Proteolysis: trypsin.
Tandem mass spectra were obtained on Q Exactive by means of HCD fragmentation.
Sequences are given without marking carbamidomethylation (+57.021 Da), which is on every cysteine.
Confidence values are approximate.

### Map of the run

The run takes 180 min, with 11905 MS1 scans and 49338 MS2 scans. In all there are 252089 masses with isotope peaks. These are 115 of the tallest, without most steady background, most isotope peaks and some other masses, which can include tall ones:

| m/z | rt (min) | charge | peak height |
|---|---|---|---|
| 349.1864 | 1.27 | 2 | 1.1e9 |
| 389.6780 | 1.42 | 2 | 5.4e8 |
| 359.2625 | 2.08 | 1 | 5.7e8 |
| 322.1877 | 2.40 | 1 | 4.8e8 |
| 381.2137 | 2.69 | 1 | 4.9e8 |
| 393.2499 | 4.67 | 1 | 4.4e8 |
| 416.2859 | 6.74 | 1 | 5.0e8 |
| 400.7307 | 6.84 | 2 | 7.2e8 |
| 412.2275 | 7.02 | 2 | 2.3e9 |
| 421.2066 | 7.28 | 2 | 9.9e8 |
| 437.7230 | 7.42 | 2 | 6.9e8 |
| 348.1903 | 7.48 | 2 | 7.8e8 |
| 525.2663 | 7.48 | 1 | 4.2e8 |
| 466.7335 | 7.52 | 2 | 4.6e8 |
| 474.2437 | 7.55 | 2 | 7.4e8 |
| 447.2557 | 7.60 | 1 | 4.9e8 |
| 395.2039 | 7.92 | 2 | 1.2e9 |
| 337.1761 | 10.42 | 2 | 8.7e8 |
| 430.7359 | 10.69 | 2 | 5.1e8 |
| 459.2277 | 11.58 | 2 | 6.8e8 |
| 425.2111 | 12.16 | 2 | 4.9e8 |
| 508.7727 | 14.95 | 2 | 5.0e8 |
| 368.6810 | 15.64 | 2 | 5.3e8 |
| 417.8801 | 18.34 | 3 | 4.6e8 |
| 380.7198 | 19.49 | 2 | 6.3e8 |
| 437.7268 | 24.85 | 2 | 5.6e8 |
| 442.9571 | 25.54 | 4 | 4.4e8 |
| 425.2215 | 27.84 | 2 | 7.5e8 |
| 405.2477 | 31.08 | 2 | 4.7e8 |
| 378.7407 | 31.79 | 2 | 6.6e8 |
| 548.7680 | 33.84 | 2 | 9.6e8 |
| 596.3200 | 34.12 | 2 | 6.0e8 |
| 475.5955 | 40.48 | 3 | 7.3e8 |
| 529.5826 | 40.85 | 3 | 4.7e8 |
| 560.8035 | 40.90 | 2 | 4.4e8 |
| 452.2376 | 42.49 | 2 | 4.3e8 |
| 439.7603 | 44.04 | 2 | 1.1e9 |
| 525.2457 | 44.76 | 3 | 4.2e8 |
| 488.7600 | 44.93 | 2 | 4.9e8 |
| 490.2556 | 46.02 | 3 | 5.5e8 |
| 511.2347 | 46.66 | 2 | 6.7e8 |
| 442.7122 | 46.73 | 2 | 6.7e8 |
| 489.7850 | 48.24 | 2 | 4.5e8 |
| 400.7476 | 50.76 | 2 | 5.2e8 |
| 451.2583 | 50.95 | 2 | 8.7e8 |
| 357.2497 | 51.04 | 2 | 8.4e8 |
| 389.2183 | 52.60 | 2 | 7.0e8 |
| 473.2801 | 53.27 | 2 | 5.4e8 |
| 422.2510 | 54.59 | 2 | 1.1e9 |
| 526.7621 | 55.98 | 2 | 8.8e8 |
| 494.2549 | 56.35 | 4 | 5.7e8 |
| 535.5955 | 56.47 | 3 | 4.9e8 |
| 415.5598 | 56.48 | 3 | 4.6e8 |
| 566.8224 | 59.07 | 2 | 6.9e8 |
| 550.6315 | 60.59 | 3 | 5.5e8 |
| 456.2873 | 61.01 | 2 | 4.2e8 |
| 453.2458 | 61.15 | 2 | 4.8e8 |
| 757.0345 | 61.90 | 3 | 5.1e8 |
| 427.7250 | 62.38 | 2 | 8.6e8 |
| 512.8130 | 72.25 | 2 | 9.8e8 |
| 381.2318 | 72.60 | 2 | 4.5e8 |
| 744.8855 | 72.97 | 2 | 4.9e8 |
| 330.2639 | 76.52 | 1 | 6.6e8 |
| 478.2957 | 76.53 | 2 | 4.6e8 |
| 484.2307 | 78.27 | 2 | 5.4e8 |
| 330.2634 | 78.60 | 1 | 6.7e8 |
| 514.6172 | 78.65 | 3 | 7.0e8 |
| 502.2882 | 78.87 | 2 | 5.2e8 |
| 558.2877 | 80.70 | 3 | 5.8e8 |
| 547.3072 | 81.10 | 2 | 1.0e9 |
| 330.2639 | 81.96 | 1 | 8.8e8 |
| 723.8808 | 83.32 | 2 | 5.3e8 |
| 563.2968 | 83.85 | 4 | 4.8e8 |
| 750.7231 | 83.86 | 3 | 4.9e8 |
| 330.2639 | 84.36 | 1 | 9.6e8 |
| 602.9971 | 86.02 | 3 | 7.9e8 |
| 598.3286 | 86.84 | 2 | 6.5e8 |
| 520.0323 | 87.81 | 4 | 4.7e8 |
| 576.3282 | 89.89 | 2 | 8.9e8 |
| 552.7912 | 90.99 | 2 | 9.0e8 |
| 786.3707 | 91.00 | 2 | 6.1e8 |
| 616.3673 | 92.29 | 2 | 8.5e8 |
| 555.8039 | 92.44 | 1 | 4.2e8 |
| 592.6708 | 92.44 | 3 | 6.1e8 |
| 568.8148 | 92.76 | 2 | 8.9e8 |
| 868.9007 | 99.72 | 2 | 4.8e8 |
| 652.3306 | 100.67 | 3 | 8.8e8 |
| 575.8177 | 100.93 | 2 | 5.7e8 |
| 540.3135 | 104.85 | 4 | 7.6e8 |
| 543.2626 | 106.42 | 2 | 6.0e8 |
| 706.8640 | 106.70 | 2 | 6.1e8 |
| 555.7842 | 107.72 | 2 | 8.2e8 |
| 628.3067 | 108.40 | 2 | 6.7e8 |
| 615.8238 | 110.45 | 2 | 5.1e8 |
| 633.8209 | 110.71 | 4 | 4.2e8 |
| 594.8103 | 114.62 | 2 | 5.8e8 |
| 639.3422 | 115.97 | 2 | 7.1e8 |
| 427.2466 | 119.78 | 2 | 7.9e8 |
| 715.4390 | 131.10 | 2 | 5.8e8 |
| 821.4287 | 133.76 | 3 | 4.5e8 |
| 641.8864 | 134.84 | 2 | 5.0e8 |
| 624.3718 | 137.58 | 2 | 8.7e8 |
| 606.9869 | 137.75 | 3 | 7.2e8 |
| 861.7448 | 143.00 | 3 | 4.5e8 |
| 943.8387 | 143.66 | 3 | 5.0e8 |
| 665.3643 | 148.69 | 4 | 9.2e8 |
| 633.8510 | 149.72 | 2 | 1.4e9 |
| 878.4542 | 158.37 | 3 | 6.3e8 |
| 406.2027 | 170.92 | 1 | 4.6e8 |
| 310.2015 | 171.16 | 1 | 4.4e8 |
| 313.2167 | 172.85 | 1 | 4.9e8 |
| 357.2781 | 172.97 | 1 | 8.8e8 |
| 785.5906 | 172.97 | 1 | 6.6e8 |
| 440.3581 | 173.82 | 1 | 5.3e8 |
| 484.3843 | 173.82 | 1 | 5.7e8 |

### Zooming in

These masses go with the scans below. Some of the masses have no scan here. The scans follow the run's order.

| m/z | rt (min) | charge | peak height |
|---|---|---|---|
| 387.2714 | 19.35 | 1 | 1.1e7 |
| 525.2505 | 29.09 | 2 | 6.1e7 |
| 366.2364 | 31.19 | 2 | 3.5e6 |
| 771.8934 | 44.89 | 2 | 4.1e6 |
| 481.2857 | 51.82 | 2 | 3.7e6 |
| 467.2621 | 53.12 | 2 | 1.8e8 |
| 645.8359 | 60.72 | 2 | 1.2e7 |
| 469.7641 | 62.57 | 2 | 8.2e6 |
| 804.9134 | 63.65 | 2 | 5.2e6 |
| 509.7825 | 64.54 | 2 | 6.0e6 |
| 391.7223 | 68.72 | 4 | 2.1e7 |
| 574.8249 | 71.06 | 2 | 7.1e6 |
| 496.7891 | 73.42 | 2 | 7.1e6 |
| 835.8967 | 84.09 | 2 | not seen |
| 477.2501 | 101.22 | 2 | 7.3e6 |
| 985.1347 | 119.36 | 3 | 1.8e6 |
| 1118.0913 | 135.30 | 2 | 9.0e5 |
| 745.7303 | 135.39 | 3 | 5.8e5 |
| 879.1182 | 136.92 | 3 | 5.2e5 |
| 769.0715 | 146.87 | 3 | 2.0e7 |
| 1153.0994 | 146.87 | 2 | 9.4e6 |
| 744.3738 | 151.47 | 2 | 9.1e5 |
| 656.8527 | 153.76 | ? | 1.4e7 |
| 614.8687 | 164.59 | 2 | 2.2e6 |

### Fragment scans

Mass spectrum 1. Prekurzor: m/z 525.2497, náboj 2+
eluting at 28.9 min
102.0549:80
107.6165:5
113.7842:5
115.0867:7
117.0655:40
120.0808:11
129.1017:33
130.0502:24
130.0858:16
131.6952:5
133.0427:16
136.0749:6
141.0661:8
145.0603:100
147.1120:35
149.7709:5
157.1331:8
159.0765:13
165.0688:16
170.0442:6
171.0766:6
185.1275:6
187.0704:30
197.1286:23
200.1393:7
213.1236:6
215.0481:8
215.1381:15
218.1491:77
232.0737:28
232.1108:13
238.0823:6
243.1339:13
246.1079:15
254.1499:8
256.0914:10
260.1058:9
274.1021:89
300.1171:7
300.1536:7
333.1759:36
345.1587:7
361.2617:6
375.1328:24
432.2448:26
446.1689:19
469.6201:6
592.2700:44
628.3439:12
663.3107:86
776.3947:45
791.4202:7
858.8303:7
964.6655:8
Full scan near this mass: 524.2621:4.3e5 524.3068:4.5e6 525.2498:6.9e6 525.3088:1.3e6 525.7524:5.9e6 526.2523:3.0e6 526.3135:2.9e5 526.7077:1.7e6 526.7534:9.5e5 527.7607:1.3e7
Interpretation: SGELACVDAK
Estimated confidence: confident
What each peak is:
147.1120	y1
218.1491	y2
333.1759	y3
432.2448	y4
592.2700	y5
663.3107	y6
776.3947	y7
145.0603	b2
274.1021	b3
129.1017	y1-H2O
130.0858	y1-NH3
200.1393	y2-H2O
256.0914	b3-H2O
117.0655	a2
246.1079	a3
157.1331	internal-LA-CO
159.0765	internal-GE-CO
185.1275	internal-LA
187.0704	internal-GE
215.1381	internal-EL-CO
232.0737	internal-AC
232.1108	internal-CV-CO
243.1339	internal-EL
260.1058	internal-CV
300.1536	internal-GEL
345.1587	internal-LAC
375.1328	internal-CVD
446.1689	internal-ACVD
102.0549	imm(E)
133.0427	imm(C(cam))

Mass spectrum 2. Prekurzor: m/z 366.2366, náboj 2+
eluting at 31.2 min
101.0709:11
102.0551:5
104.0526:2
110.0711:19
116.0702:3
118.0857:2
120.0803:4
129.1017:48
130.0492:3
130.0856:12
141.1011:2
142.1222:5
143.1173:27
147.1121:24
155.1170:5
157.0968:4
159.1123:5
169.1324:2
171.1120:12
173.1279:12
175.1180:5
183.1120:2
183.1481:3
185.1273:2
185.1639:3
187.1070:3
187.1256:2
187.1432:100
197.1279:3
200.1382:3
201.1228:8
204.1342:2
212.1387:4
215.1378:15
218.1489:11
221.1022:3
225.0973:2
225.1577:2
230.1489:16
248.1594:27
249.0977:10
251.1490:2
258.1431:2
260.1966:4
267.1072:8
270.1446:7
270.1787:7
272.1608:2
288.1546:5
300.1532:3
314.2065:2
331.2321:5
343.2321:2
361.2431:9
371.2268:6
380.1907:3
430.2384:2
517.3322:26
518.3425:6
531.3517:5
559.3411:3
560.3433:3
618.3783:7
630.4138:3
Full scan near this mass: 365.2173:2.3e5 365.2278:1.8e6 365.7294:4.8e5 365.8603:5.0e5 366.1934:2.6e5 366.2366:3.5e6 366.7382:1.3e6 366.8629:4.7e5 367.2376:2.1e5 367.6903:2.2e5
Interpretation: TIGVLTK
Estimated confidence: fairly confident
Next best: TLGVITK (doubtful)
Mass alone cannot separate the I and L versions.
What each peak is (first sequence):
147.1121	y1
248.1594	y2
361.2431	y3
517.3322	y5
630.4138	y6
215.1378	b2
272.1608	b3
371.2268	b4
129.1017	y1-H2O
130.0856	y1-NH3
230.1489	y2-H2O
343.2321	y3-H2O
197.1279	b2-H2O
187.1432	a2
143.1173	internal-IG-CO
157.0968	internal-GV
171.1120	internal-IG
270.1787	internal-IGV
314.2065	internal-VLT

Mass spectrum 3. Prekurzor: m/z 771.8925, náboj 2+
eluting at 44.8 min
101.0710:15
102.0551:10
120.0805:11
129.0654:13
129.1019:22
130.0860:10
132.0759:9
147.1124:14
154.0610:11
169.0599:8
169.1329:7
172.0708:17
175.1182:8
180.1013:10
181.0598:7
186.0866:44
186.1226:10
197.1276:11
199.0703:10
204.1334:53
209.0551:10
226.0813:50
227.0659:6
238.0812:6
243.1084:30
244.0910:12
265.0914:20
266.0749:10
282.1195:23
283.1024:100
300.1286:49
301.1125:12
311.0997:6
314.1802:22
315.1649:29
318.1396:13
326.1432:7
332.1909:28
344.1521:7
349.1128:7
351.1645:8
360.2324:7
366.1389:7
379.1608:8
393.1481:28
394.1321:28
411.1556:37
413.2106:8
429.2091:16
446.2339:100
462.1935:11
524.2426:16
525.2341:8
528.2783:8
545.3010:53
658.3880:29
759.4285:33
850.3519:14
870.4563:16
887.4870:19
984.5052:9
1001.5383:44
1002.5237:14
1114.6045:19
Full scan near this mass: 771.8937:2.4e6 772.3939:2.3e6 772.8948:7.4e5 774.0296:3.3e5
Interpretation: ENGQLNQTLVNQGK
Estimated confidence: confident
What each peak is:
147.1124	y1
204.1334	y2
332.1909	y3
446.2339	y4
545.3010	y5
658.3880	y6
759.4285	y7
887.4870	y8
1001.5383	y9
1114.6045	y10
244.0910	b2
301.1125	b3
129.1019	y1-H2O
130.0860	y1-NH3
186.1226	y2-H2O
314.1802	y3-H2O
315.1649	y3-NH3
429.2091	y4-NH3
528.2783	y5-NH3
870.4563	y8-NH3
984.5052	y9-NH3
226.0813	b2-H2O
227.0659	b2-NH3
283.1024	b3-H2O
411.1556	b4-H2O
524.2426	b5-H2O
525.2341	b5-NH3
102.0551	a1
172.0708	internal-NG
186.0866	internal-GQ
243.1084	internal-NQ
300.1286	internal-NGQ
326.1432	internal-NQT-H2O
344.1521	internal-NQT
413.2106	internal-NGQL
101.0710	imm(Q)

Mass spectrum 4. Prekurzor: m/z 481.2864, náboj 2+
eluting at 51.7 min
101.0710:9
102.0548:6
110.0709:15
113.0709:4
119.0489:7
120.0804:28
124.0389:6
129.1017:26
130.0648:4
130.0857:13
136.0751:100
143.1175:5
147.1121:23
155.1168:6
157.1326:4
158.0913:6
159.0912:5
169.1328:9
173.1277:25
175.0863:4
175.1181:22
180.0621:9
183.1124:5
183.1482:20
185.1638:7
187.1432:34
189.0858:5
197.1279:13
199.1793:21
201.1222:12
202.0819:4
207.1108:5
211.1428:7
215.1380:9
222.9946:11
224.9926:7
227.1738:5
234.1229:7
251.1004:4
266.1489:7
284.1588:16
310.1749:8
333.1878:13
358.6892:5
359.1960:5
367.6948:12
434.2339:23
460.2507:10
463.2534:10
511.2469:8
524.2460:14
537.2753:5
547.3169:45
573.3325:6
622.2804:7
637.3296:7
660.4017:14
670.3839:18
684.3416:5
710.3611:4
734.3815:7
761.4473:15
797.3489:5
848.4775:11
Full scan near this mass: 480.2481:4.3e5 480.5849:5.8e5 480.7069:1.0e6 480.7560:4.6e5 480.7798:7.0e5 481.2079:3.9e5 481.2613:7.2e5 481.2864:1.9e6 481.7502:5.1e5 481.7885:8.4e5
Interpretation: LSTILTGTR
Estimated confidence: confident
What each peak is:
175.1181	y1
333.1878	y3
434.2339	y4
547.3169	y5
660.4017	y6
761.4473	y7
848.4775	y8
201.1222	b2
158.0913	y1-NH3
183.1124	b2-H2O
284.1588	b3-H2O
173.1277	a2

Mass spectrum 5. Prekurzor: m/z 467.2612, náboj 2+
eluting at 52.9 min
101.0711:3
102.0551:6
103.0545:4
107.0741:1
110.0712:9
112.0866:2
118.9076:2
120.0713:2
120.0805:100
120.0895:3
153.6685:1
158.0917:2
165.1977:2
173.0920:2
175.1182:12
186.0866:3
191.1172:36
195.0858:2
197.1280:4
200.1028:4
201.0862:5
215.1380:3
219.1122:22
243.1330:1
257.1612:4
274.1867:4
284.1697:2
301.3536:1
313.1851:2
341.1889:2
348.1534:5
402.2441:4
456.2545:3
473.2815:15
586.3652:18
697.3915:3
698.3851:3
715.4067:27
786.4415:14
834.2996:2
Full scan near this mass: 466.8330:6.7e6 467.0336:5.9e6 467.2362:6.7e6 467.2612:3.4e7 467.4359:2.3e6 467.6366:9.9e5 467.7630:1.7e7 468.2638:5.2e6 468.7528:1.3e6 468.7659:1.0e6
Interpretation: FAELAQVR
Estimated confidence: confident
What each peak is:
175.1182	y1
274.1867	y2
402.2441	y3
473.2815	y4
586.3652	y5
715.4067	y6
786.4415	y7
219.1122	b2
348.1534	b3
158.0917	y1-NH3
257.1612	y2-NH3
456.2545	y4-NH3
697.3915	y6-H2O
698.3851	y6-NH3
191.1172	a2
173.0920	internal-AE-CO
200.1028	internal-AQ
201.0862	internal-AE
215.1380	internal-EL-CO
243.1330	internal-EL
313.1851	internal-LAQ
101.0711	imm(Q)
102.0551	imm(E)
112.0866	imm(R-NH3)
120.0805	imm(F)

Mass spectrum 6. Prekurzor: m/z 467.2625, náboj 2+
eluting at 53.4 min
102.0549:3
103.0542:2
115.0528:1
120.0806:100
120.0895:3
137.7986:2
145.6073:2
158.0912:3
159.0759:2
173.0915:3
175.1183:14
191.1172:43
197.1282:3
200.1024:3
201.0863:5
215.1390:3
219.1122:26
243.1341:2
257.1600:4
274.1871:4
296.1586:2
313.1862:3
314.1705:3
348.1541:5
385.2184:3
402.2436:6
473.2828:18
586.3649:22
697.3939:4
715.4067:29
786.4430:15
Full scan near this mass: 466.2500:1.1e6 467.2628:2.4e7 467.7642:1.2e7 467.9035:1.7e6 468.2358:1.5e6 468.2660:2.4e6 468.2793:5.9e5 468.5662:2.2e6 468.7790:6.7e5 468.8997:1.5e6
Same precursor as scan 5. The peaks in common include scan 5's b3, y1, y2, y3, y4, y5, y6 and y7.
Interpretation: FAELAQVR
Estimated confidence: confident
What each peak is:
175.1183	y1
274.1871	y2
402.2436	y3
473.2828	y4
586.3649	y5
715.4067	y6
786.4430	y7
219.1122	b2
348.1541	b3
158.0912	y1-NH3
257.1600	y2-NH3
385.2184	y3-NH3
697.3939	y6-H2O
191.1172	a2
173.0915	internal-AE-CO
200.1024	internal-AQ
201.0863	internal-AE
215.1390	internal-EL-CO
243.1341	internal-EL
296.1586	internal-AEL-H2O
313.1862	internal-LAQ
314.1705	internal-AEL
102.0549	imm(E)
120.0806	imm(F)

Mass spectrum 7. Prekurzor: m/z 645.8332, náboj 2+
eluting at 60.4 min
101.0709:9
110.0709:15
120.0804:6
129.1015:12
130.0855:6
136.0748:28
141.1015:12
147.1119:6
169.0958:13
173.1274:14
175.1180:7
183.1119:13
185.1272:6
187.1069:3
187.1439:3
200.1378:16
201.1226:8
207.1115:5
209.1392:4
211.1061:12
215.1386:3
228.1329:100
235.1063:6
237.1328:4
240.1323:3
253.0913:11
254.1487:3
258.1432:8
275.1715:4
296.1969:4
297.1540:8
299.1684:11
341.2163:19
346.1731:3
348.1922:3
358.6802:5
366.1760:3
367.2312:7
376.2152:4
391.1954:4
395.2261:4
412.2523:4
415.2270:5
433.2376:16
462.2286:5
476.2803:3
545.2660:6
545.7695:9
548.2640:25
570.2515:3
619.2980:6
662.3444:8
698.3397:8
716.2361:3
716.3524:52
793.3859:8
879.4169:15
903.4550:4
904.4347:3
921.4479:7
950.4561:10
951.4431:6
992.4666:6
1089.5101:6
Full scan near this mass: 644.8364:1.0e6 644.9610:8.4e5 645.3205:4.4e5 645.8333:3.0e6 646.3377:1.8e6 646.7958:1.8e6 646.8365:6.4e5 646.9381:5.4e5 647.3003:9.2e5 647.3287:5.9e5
Interpretation: LNIAYPAN[Deamidated]GTQK
Estimated confidence: confident
What each peak is:
147.1119	y1
275.1715	y2
376.2152	y3
433.2376	y4
548.2640	y5
619.2980	y6
716.3524	y7
358.6802	y7++
879.4169	y8
950.4561	y9
228.1329	b2
341.2163	b3
412.2523	b4
129.1015	y1-H2O
130.0855	y1-NH3
258.1432	y2-NH3
415.2270	y4-H2O
698.3397	y7-H2O
211.1061	b2-NH3
395.2261	b4-NH3
200.1378	a2
141.1015	internal-PA-CO
169.0958	internal-PA
185.1272	internal-IA
207.1115	internal-AY-CO
235.1063	internal-AY
299.1684	internal-NIA
348.1922	internal-IAY
462.2286	internal-NIAY
570.2515	internal-PAN[Deamidated]GTQ
101.0709	imm(Q)
136.0748	imm(Y)

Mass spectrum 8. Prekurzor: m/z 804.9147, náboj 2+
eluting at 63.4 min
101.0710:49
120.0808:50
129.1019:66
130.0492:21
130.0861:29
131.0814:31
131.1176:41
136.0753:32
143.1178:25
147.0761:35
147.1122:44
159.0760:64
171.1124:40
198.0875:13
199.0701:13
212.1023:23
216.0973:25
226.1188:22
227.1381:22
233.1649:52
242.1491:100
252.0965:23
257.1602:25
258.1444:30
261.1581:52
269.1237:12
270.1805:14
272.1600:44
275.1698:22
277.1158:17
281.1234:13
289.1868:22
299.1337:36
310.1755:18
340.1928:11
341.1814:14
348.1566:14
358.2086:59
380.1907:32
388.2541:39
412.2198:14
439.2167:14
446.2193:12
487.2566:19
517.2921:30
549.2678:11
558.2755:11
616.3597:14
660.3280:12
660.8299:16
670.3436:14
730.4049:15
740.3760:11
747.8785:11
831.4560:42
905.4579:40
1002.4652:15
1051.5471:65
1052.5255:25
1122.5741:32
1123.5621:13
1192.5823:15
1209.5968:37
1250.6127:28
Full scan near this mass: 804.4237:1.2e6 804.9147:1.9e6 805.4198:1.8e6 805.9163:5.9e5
Interpretation: SALQSAGYTNVEIQK
Estimated confidence: confident
What each peak is:
147.1122	y1
275.1698	y2
388.2541	y3
517.2921	y4
616.3597	y5
730.4049	y6
831.4560	y7
1051.5471	y9
1122.5741	y10
1209.5968	y11
159.0760	b2
272.1600	b3
487.2566	b5
129.1019	y1-H2O
130.0861	y1-NH3
257.1602	y2-H2O
258.1444	y2-NH3
1192.5823	y11-NH3
660.3280	y12-H2O++
660.8299	y12-NH3++
131.0814	a2
198.0875	internal-SAG-H2O
216.0973	internal-SAG
101.0710	imm(Q)
136.0753	imm(Y)

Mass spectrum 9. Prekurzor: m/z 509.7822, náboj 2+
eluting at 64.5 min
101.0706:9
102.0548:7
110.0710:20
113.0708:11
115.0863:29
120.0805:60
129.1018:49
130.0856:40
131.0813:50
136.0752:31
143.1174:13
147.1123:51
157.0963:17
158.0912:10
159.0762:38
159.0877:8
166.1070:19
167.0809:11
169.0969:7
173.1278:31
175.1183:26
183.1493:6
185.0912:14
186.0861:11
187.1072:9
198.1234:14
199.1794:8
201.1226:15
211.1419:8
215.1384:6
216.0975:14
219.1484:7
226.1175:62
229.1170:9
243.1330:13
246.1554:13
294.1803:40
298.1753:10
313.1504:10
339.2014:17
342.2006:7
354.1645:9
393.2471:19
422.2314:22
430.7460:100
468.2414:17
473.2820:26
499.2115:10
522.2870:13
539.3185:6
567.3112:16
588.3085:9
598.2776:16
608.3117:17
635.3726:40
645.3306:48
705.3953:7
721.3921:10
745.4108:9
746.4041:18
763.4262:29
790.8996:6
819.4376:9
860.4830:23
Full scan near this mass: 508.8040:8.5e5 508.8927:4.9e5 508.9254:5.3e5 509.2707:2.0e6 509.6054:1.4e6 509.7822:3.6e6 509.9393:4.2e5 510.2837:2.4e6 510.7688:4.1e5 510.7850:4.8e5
Interpretation: ASPQLEVFK
Estimated confidence: confident
What each peak is:
147.1123	y1
294.1803	y2
393.2471	y3
522.2870	y4
635.3726	y5
763.4262	y6
860.4830	y7
430.7460	y7++
159.0762	b2
129.1018	y1-H2O
130.0856	y1-NH3
745.4108	y6-H2O
746.4041	y6-NH3
422.2314	y7-NH3++
131.0813	a2
157.0963	internal-SP-CO
167.0809	internal-SP-H2O
185.0912	internal-SP
198.1234	internal-PQ-CO
201.1226	internal-EV-CO
215.1384	internal-LE-CO
226.1175	internal-PQ
229.1170	internal-EV
243.1330	internal-LE
313.1504	internal-SPQ
339.2014	internal-PQL
342.2006	internal-LEV
468.2414	internal-PQLE
567.3112	internal-PQLEV
101.0706	imm(Q)
102.0548	imm(E)
120.0805	imm(F)

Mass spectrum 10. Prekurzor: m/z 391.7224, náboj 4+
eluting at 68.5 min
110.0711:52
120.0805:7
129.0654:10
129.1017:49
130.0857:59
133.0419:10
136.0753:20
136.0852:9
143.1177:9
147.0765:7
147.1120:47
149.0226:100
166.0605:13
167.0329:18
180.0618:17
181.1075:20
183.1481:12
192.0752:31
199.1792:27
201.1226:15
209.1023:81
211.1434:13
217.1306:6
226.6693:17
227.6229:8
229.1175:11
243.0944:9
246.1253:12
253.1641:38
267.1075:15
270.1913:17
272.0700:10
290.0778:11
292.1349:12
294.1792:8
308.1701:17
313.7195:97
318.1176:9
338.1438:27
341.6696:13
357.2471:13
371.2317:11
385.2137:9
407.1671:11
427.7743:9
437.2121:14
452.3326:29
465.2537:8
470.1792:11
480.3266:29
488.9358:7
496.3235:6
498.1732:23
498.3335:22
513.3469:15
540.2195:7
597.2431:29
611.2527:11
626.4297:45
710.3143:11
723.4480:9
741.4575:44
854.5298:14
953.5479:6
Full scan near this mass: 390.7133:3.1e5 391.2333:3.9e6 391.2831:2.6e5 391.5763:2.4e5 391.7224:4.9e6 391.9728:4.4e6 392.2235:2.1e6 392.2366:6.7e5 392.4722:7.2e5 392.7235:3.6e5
Interpretation: VAHECIIDIRPLK
Estimated confidence: confident
What each peak is:
147.1120	y1
357.2471	y3
513.3469	y4
626.4297	y5
313.7195	y5++
741.4575	y6
371.2317	y6++
427.7743	y7++
465.2537	y11+++
488.9358	y12+++
308.1701	b3
437.2121	b4
597.2431	b5
129.1017	y1-H2O
130.0857	y1-NH3
496.3235	y4-NH3
723.4480	y6-H2O
143.1177	a2
338.1438	internal-AHE
480.3266	internal-IRPL
498.1732	internal-AHEC
540.2195	internal-HECI
110.0711	imm(H)
133.0419	imm(C(cam))

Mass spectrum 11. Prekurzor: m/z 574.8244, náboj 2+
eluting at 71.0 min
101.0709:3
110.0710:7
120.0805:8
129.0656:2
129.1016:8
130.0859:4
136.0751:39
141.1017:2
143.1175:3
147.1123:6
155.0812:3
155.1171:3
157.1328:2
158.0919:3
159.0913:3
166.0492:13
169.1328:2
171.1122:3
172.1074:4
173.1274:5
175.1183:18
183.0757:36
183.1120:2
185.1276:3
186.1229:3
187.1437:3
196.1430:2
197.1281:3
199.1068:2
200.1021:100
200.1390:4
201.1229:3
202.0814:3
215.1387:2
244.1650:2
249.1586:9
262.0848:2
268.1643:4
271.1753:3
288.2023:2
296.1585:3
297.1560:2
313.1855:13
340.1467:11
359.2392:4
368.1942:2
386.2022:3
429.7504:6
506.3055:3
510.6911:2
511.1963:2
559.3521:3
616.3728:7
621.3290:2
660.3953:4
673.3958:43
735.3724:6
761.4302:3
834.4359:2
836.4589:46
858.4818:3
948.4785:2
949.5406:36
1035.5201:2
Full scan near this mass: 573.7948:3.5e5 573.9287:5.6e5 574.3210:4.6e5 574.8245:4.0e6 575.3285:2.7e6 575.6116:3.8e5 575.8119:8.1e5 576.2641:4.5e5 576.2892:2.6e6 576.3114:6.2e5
Interpretation: AQLYGGSLAIR
Estimated confidence: confident
What each peak is:
175.1183	y1
288.2023	y2
359.2392	y3
559.3521	y5
616.3728	y6
673.3958	y7
836.4589	y8
949.5406	y9
200.1021	b2
313.1855	b3
158.0919	y1-NH3
271.1753	y2-NH3
183.0757	b2-NH3
296.1585	b3-NH3
172.1074	a2
157.1328	internal-LA-CO
173.1274	internal-SL-CO
183.1120	internal-SL-H2O
185.1276	internal-LA
201.1229	internal-SL
202.0814	internal-GGS
101.0709	imm(Q)
136.0751	imm(Y)

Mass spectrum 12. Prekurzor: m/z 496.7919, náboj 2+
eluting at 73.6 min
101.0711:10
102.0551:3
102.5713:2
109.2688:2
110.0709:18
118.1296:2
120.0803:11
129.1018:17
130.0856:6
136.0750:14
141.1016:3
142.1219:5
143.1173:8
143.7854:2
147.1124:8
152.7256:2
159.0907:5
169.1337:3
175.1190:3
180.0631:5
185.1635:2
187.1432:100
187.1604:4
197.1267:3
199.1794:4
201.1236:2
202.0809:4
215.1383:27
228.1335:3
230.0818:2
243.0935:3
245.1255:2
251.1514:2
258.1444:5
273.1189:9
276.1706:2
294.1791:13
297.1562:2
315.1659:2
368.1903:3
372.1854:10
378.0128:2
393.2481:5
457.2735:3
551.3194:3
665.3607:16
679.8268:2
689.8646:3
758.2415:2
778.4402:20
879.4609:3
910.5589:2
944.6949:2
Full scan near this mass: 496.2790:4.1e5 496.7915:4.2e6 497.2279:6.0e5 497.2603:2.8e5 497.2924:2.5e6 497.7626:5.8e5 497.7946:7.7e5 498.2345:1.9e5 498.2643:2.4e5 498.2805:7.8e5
Interpretation: TLINSAVFK
Estimated confidence: confident
What each peak is:
147.1124	y1
294.1791	y2
393.2481	y3
551.3194	y5
665.3607	y6
778.4402	y7
215.1383	b2
129.1018	y1-H2O
130.0856	y1-NH3
276.1706	y2-H2O
197.1267	b2-H2O
187.1432	a2
202.0809	internal-NS
228.1335	internal-IN
258.1444	internal-SAV
273.1189	internal-NSA
297.1562	internal-INS-H2O
315.1659	internal-INS
372.1854	internal-NSAV
120.0803	imm(F)

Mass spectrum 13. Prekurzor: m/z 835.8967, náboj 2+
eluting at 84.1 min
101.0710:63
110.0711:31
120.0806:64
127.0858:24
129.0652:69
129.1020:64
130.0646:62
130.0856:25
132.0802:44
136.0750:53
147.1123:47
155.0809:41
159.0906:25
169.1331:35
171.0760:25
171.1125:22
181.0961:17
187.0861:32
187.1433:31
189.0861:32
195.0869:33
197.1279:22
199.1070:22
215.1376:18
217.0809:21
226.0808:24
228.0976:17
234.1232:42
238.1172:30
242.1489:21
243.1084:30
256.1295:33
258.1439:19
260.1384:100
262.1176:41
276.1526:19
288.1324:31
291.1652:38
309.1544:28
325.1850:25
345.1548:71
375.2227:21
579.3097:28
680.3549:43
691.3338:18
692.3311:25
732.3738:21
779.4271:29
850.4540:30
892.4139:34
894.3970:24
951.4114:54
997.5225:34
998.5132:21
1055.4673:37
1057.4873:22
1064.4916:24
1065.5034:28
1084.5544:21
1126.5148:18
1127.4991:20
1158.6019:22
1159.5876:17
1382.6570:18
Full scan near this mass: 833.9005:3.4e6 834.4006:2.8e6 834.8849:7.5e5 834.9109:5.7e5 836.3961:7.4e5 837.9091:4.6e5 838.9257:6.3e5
Interpretation: TWGPTAYCAQLEGSK picked at isotope +2
Estimated confidence: fairly confident
What each peak is:
147.1123	y1
291.1652	y3
892.4139	y8
1055.4673	y9
1126.5148	y10
288.1324	b2
345.1548	b3
129.1020	y1-H2O
130.0856	y1-NH3
260.1384	a2
238.1172	internal-GPT-H2O
256.1295	internal-GPT
101.0710	imm(Q)
136.0750	imm(Y)
159.0906	imm(W)
Probably co-isolated: SEQNQSFAVTGFVEK, charge 2, m/z 835.90; its peaks: b2 217.0809, y2 276.1526, y3 375.2227, y5 579.3097, y6 680.3549, y7 779.4271

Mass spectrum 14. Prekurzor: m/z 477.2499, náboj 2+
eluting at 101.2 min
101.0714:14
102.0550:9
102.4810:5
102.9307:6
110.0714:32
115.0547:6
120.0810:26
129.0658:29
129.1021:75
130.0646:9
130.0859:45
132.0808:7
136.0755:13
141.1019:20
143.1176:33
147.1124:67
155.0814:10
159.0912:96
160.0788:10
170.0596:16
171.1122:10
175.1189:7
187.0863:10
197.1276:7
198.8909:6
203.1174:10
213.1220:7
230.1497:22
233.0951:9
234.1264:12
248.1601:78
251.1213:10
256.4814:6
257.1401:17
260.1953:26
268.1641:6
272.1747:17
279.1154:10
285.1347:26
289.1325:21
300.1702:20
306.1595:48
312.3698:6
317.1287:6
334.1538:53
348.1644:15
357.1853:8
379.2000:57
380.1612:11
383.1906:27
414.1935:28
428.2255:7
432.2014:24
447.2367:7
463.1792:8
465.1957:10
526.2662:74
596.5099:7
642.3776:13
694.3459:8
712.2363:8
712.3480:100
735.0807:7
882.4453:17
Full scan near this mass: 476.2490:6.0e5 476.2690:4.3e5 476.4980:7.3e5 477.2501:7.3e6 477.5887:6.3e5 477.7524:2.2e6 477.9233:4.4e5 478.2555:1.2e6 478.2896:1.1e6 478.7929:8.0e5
Interpretation: AGLWFMTK
Estimated confidence: confident
What each peak is:
147.1124	y1
248.1601	y2
379.2000	y3
526.2662	y4
712.3480	y5
882.4453	y7
129.0658	b2
428.2255	b4
129.1021	y1-H2O
130.0859	y1-NH3
230.1497	y2-H2O
348.1644	y5-NH3++
101.0714	a2
143.1176	internal-GL-CO
171.1122	internal-GL
233.0951	internal-MT
251.1213	internal-FM-CO
272.1747	internal-LW-CO
279.1154	internal-FM
300.1702	internal-LW
306.1595	internal-WF-CO
334.1538	internal-WF
380.1612	internal-FMT
447.2367	internal-LWF
465.1957	internal-WFM
120.0810	imm(F)
159.0912	imm(W)

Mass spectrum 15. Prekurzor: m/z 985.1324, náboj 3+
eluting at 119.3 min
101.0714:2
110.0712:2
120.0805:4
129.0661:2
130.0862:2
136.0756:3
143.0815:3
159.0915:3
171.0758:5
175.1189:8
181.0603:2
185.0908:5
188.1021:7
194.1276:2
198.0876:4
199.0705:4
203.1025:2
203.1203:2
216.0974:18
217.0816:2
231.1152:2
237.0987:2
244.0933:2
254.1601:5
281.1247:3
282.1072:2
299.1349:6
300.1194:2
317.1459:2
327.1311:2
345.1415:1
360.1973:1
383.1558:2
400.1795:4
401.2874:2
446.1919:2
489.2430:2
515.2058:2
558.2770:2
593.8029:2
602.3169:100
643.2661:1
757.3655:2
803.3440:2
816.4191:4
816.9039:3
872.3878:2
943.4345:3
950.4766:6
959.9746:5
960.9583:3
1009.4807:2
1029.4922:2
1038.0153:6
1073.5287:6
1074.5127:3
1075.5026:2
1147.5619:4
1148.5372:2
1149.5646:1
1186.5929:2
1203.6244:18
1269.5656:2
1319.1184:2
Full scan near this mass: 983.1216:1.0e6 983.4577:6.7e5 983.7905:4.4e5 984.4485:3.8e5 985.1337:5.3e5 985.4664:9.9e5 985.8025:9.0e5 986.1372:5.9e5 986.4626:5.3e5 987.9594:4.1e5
Interpretation: NTTTDQFAGVTADEIADPRPYCEIIR
Estimated confidence: fairly confident
What each peak is:
175.1189	y1
401.2874	y3
950.4766	y7
1203.6244	y9
602.3169	y9++
816.4191	y13++
959.9746	y16++
1038.0153	y18++
1073.5287	y19++
1319.1184	y23++
216.0974	b2
317.1459	b3
1186.5929	y9-NH3
593.8029	y9-NH3++
1029.4922	y18-NH3++
198.0876	b2-H2O
199.0705	b2-NH3
299.1349	b3-H2O
300.1194	b3-NH3
400.1795	b4-H2O
515.2058	b5-H2O
643.2661	b6-H2O
188.1021	a2
129.0661	internal-AG
185.0908	internal-TT-H2O
203.1025	internal-TT
217.0816	internal-TD
244.0933	internal-DQ
254.1601	internal-PR
327.1311	internal-TDQ-H2O
345.1415	internal-TDQ
101.0714	imm(Q)
120.0805	imm(F)
136.0756	imm(Y)

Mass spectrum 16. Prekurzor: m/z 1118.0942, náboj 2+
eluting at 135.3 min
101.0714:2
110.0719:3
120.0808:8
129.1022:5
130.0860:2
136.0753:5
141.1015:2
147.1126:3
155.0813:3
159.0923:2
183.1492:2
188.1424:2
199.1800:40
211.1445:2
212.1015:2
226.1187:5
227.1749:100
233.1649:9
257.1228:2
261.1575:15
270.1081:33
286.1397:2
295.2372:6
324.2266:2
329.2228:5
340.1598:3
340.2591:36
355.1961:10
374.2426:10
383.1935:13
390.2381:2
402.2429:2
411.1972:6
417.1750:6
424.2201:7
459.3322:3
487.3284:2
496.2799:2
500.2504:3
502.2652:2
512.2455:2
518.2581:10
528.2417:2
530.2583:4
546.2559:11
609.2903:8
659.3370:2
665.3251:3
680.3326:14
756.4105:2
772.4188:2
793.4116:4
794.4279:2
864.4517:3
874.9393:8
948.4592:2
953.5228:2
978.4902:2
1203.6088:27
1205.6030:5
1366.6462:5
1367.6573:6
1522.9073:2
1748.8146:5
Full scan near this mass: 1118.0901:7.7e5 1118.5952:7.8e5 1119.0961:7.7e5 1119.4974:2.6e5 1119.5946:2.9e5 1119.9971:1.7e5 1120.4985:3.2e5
Interpretation: IIIFPGDLYPQNAIAGQYNK
Estimated confidence: confident
What each peak is:
147.1126	y1
261.1575	y2
424.2201	y3
609.2903	y5
680.3326	y6
793.4116	y7
864.4517	y8
978.4902	y9
1203.6088	y11
874.9393	y16++
948.4592	y17++
227.1749	b2
340.2591	b3
487.3284	b4
129.1022	y1-H2O
130.0860	y1-NH3
199.1800	a2
459.3322	a4
155.0813	internal-PG
226.1187	internal-PQ
257.1228	internal-AGQ
270.1081	internal-PGD
286.1397	internal-GDL
340.1598	internal-PQN
374.2426	internal-IIF
383.1935	internal-PGDL
411.1972	internal-PQNA
417.1750	internal-FPGD
502.2652	internal-LYPQ
546.2559	internal-PGDLY
101.0714	imm(Q)
120.0808	imm(F)
136.0753	imm(Y)

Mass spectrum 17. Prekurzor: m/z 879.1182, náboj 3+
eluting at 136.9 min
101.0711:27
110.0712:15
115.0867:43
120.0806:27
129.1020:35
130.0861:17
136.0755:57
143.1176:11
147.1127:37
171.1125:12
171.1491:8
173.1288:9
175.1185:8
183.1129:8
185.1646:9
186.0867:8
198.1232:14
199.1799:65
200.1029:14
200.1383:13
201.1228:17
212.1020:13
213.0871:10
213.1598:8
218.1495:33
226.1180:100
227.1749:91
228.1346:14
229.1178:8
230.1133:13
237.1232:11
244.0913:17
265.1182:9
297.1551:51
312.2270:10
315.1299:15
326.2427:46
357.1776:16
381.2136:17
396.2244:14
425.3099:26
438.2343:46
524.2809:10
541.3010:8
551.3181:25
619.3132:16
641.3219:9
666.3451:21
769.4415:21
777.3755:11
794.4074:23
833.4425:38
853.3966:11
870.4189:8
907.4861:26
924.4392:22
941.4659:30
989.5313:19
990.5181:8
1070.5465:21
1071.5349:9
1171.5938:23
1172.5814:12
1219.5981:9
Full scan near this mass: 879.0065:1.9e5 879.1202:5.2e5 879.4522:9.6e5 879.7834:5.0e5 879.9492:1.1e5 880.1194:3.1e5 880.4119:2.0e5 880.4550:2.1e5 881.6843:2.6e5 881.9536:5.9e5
Interpretation: LLAQDNSQAPQAVQTYLQDIGYAK
Estimated confidence: confident
What each peak is:
147.1127	y1
218.1495	y2
381.2136	y3
438.2343	y4
551.3181	y5
666.3451	y6
794.4074	y7
907.4861	y8
1070.5465	y9
1171.5938	y10
227.1749	b2
541.3010	b5
941.4659	b9
129.1020	y1-H2O
130.0861	y1-NH3
200.1383	y2-H2O
201.1228	y2-NH3
777.3755	y7-NH3
641.3219	y11-H2O++
853.3966	b8-NH3
924.4392	b9-NH3
1219.5981	b12-H2O
199.1799	a2
143.1176	internal-AV-CO
171.1125	internal-AV
198.1232	internal-PQ-CO
200.1029	internal-AQ
212.1020	internal-QT-H2O
226.1180	internal-PQ
228.1346	internal-VQ
229.1178	internal-DI
230.1133	internal-QT
237.1232	internal-TY-CO
244.0913	internal-QD
265.1182	internal-TY
297.1551	internal-QAP
315.1299	internal-AQD
357.1776	internal-LQD
396.2244	internal-PQAV
524.2809	internal-PQAVQ
101.0711	imm(Q)
136.0755	imm(Y)

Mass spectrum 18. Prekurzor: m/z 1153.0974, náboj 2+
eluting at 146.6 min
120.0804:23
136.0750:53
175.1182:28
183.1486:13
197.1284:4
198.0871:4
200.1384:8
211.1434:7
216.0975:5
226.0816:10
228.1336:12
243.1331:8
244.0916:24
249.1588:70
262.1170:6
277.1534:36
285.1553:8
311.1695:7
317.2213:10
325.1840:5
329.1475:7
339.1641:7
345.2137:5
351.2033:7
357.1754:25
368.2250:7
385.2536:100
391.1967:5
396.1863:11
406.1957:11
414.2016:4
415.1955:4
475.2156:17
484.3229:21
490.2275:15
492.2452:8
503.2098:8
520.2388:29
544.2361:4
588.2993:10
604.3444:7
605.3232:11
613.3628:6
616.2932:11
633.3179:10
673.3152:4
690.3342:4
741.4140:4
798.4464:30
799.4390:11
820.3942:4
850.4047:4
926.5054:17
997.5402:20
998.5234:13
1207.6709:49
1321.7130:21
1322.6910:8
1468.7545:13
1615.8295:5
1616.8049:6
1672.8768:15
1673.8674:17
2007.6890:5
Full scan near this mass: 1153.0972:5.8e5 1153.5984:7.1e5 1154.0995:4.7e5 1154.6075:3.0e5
Interpretation: YIENIGFFNPLAQGQEVPLR
Estimated confidence: confident
What each peak is:
175.1182	y1
385.2536	y3
484.3229	y4
613.3628	y5
741.4140	y6
798.4464	y7
926.5054	y8
997.5402	y9
1207.6709	y11
604.3444	y11++
1321.7130	y12
1615.8295	y14
1672.8768	y15
277.1534	b2
406.1957	b3
520.2388	b4
633.3179	b5
690.3342	b6
368.2250	y3-NH3
503.2098	b4-NH3
616.2932	b5-NH3
673.3152	b6-NH3
820.3942	b7-NH3
249.1588	a2
492.2452	a4
605.3232	a5
183.1486	internal-PL-CO
197.1284	internal-VP
200.1384	internal-NI-CO
211.1434	internal-PL
216.0975	internal-EN-CO
226.0816	internal-EN-H2O
228.1336	internal-NI
243.1331	internal-IE
244.0916	internal-EN
262.1170	internal-FN
285.1553	internal-NIG
325.1840	internal-NPL
339.1641	internal-IEN-H2O
357.1754	internal-IEN
120.0804	imm(F)
136.0750	imm(Y)
1673.8674	y15 isotope

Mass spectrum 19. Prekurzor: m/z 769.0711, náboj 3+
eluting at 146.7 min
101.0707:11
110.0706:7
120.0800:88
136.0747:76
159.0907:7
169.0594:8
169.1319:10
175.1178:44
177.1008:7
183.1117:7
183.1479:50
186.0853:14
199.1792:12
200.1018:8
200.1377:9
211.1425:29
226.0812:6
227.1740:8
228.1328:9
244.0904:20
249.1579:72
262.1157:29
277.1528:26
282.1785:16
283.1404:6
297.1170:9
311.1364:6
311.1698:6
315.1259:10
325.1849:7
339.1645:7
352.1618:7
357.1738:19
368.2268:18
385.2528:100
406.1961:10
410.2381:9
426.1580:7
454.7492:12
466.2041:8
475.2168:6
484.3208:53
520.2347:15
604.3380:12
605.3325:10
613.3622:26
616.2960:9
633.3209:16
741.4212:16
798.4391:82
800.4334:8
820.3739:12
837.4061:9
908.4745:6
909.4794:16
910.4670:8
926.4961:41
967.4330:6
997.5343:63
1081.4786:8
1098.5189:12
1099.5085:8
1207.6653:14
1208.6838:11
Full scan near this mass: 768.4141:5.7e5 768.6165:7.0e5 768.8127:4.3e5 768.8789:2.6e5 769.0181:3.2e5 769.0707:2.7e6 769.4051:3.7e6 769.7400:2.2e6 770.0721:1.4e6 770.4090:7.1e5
Same neutral mass as scan 18, in a different charge state and at about the same time. The peaks in common include scan 18's y4, y5, y6, y7, y8, y9, y11 and y11++.
Interpretation: YIENIGFFNPLAQGQEVPLR
Estimated confidence: confident
What each peak is:
175.1178	y1
385.2528	y3
484.3208	y4
613.3622	y5
741.4212	y6
798.4391	y7
926.4961	y8
997.5343	y9
1207.6653	y11
604.3380	y11++
277.1528	b2
406.1961	b3
520.2347	b4
633.3209	b5
837.4061	b7
1098.5189	b9
368.2268	y3-NH3
909.4794	y8-NH3
454.7492	y8-H2O++
616.2960	b5-NH3
820.3739	b7-NH3
1081.4786	b9-NH3
249.1579	a2
183.1479	internal-PL-CO
186.0853	internal-QG
200.1018	internal-AQ
200.1377	internal-NI-CO
211.1425	internal-PL
226.0812	internal-EN-H2O
228.1328	internal-NI
244.0904	internal-EN
262.1157	internal-FN
282.1785	internal-PLA
297.1170	internal-GQE-H2O
315.1259	internal-GQE
325.1849	internal-NPL
339.1645	internal-IEN-H2O
352.1618	internal-GFF
357.1738	internal-IEN
410.2381	internal-PLAQ
466.2041	internal-GFFN
101.0707	imm(Q)
120.0800	imm(F)
136.0747	imm(Y)

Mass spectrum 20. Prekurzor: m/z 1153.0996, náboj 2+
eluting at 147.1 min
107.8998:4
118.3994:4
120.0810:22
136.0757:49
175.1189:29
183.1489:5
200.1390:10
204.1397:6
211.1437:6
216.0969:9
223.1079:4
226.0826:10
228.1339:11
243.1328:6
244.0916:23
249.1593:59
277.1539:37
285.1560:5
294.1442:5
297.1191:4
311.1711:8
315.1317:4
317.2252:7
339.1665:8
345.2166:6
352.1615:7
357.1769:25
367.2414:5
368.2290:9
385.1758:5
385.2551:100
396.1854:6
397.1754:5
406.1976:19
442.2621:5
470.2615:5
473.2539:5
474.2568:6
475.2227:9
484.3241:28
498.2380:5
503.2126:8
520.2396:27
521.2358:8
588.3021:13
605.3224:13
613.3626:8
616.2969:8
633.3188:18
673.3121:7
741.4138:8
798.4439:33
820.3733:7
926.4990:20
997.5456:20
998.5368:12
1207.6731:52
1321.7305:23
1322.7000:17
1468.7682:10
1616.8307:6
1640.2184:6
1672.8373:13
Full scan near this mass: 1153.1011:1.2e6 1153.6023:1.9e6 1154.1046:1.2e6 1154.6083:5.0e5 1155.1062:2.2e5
The same precursor as scan 18. Recurring here: that scan's y4, y5, y6, y7, y8, y9, y11 and y12.
Interpretation: YIENIGFFNPLAQGQEVPLR
Estimated confidence: confident
What each peak is:
175.1189	y1
385.2551	y3
484.3241	y4
613.3626	y5
741.4138	y6
798.4439	y7
926.4990	y8
997.5456	y9
1207.6731	y11
1321.7305	y12
1468.7682	y13
277.1539	b2
406.1976	b3
520.2396	b4
633.3188	b5
367.2414	y3-H2O
368.2290	y3-NH3
503.2126	b4-NH3
616.2969	b5-NH3
673.3121	b6-NH3
820.3733	b7-NH3
249.1593	a2
183.1489	internal-PL-CO
200.1390	internal-NI-CO
211.1437	internal-PL
216.0969	internal-EN-CO
226.0826	internal-EN-H2O
228.1339	internal-NI
243.1328	internal-IE
244.0916	internal-EN
285.1560	internal-NIG
297.1191	internal-GQE-H2O
315.1317	internal-GQE
339.1665	internal-IEN-H2O
352.1615	internal-GFF
357.1769	internal-IEN
470.2615	internal-IENI
120.0810	imm(F)
136.0757	imm(Y)

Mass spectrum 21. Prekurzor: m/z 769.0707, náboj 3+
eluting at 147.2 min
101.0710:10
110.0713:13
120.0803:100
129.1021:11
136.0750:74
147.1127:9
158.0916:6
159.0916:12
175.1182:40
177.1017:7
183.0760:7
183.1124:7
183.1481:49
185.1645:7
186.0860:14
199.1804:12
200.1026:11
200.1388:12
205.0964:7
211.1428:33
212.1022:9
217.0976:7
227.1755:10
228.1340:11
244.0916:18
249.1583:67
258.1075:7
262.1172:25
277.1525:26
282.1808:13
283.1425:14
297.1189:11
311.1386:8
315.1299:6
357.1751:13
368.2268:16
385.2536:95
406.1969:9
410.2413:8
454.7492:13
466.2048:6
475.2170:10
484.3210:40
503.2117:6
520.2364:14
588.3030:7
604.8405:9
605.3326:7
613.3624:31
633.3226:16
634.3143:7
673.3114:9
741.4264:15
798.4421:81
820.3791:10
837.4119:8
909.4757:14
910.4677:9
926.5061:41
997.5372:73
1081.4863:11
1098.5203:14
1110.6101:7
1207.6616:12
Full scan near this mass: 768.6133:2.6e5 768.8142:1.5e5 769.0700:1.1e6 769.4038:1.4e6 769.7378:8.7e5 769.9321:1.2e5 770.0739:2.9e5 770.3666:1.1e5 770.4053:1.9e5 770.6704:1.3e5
The same precursor as scan 19. Shared peaks include scan 19's y3, y4, y5, y6, y7, y8, y9 and y11.
Interpretation: YIENIGFFNPLAQGQEVPLR
Estimated confidence: confident
What each peak is:
175.1182	y1
385.2536	y3
484.3210	y4
613.3624	y5
741.4264	y6
798.4421	y7
926.5061	y8
997.5372	y9
1110.6101	y10
1207.6616	y11
277.1525	b2
406.1969	b3
520.2364	b4
633.3226	b5
837.4119	b7
1098.5203	b9
158.0916	y1-NH3
368.2268	y3-NH3
909.4757	y8-NH3
454.7492	y8-H2O++
503.2117	b4-NH3
673.3114	b6-NH3
820.3791	b7-NH3
1081.4863	b9-NH3
249.1583	a2
177.1017	internal-GF-CO
183.1481	internal-PL-CO
186.0860	internal-QG
200.1026	internal-AQ
200.1388	internal-NI-CO
205.0964	internal-GF
211.1428	internal-PL
212.1022	internal-NP
228.1340	internal-NI
244.0916	internal-EN
258.1075	internal-QE
262.1172	internal-FN
282.1808	internal-PLA
297.1189	internal-GQE-H2O
315.1299	internal-GQE
357.1751	internal-IEN
466.2048	internal-GFFN
101.0710	imm(Q)
120.0803	imm(F)
136.0750	imm(Y)

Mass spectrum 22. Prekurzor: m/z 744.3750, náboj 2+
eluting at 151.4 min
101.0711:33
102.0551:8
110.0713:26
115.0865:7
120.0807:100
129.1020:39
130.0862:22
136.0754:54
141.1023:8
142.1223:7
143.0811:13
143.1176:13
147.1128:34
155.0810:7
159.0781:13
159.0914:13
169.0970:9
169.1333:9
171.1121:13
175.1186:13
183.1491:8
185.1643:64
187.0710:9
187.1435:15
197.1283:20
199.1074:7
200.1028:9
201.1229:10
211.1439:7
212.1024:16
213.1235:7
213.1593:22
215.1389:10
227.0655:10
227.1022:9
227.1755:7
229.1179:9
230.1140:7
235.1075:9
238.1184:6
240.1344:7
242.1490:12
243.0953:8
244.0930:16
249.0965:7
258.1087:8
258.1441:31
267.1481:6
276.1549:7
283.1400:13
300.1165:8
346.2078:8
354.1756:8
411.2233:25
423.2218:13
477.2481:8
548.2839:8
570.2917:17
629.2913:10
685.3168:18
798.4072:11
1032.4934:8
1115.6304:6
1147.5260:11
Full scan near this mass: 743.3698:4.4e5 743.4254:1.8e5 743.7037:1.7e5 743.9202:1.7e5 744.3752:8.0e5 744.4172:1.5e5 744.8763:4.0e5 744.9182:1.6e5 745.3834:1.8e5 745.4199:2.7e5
Interpretation: VLQDSFLDFFEK
Estimated confidence: confident
What each peak is:
147.1128	y1
276.1549	y2
423.2218	y3
570.2917	y4
685.3168	y5
798.4072	y6
1032.4934	y8
1147.5260	y9
213.1593	b2
129.1020	y1-H2O
130.0862	y1-NH3
258.1441	y2-H2O
629.2913	y10-H2O++
185.1643	a2
101.0711	imm(Q)
102.0551	imm(E)
120.0807	imm(F)

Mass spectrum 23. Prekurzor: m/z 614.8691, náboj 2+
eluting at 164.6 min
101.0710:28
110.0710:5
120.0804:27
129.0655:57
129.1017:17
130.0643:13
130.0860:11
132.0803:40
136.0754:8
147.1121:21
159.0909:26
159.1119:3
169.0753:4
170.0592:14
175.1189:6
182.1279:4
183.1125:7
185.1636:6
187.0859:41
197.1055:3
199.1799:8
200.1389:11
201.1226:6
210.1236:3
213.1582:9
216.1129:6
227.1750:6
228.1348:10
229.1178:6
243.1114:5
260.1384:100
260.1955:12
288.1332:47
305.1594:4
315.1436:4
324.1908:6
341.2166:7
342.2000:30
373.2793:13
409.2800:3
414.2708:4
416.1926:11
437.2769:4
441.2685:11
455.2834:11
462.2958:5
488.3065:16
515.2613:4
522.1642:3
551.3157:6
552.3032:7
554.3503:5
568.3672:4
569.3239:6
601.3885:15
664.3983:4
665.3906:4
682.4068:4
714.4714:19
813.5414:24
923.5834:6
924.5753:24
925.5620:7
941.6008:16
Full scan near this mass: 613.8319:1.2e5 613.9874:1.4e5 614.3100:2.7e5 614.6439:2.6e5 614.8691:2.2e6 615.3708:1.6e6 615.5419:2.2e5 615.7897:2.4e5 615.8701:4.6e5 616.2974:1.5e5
Interpretation: TWQVLLDLLK
Estimated confidence: confident
What each peak is:
147.1121	y1
260.1955	y2
373.2793	y3
488.3065	y4
601.3885	y5
714.4714	y6
813.5414	y7
941.6008	y8
288.1332	b2
416.1926	b3
515.2613	b4
129.1017	y1-H2O
130.0860	y1-NH3
923.5834	y8-H2O
924.5753	y8-NH3
462.2958	y8-H2O++
260.1384	a2
185.1636	internal-VL-CO
199.1799	internal-LL-CO
200.1389	internal-QV-CO
201.1226	internal-LD-CO
213.1582	internal-VL
227.1750	internal-LL
228.1348	internal-QV
229.1178	internal-LD
315.1436	internal-WQ
341.2166	internal-QVL
342.2000	internal-LLD
441.2685	internal-VLLD
455.2834	internal-LLDL
101.0710	imm(Q)
159.0909	imm(W)

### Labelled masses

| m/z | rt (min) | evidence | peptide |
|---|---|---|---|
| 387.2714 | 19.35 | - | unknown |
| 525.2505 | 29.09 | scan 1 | SGELACVDAK |
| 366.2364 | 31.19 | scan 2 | TIGVLTK |
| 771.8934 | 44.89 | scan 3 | ENGQLNQTLVNQGK |
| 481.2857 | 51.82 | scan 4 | LSTILTGTR |
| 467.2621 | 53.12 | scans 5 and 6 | FAELAQVR |
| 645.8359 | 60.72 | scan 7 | LNIAYPAN[Deamidated]GTQK |
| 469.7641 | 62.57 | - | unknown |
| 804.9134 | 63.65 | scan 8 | SALQSAGYTNVEIQK |
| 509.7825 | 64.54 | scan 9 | ASPQLEVFK |
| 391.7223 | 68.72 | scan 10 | VAHECIIDIRPLK |
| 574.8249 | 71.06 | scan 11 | AQLYGGSLAIR |
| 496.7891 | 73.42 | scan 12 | TLINSAVFK |
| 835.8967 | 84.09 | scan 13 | TWGPTAYCAQLEGSK picked at isotope +2 |
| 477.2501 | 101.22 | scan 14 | AGLWFMTK |
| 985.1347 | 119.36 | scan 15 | NTTTDQFAGVTADEIADPRPYCEIIR |
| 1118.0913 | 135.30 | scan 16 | IIIFPGDLYPQNAIAGQYNK |
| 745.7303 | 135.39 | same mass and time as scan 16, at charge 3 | IIIFPGDLYPQNAIAGQYNK |
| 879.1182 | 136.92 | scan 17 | LLAQDNSQAPQAVQTYLQDIGYAK |
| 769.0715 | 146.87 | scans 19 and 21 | YIENIGFFNPLAQGQEVPLR |
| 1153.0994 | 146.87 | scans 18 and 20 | YIENIGFFNPLAQGQEVPLR |
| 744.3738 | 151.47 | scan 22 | VLQDSFLDFFEK |
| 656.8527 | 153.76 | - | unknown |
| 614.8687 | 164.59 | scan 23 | TWQVLLDLLK |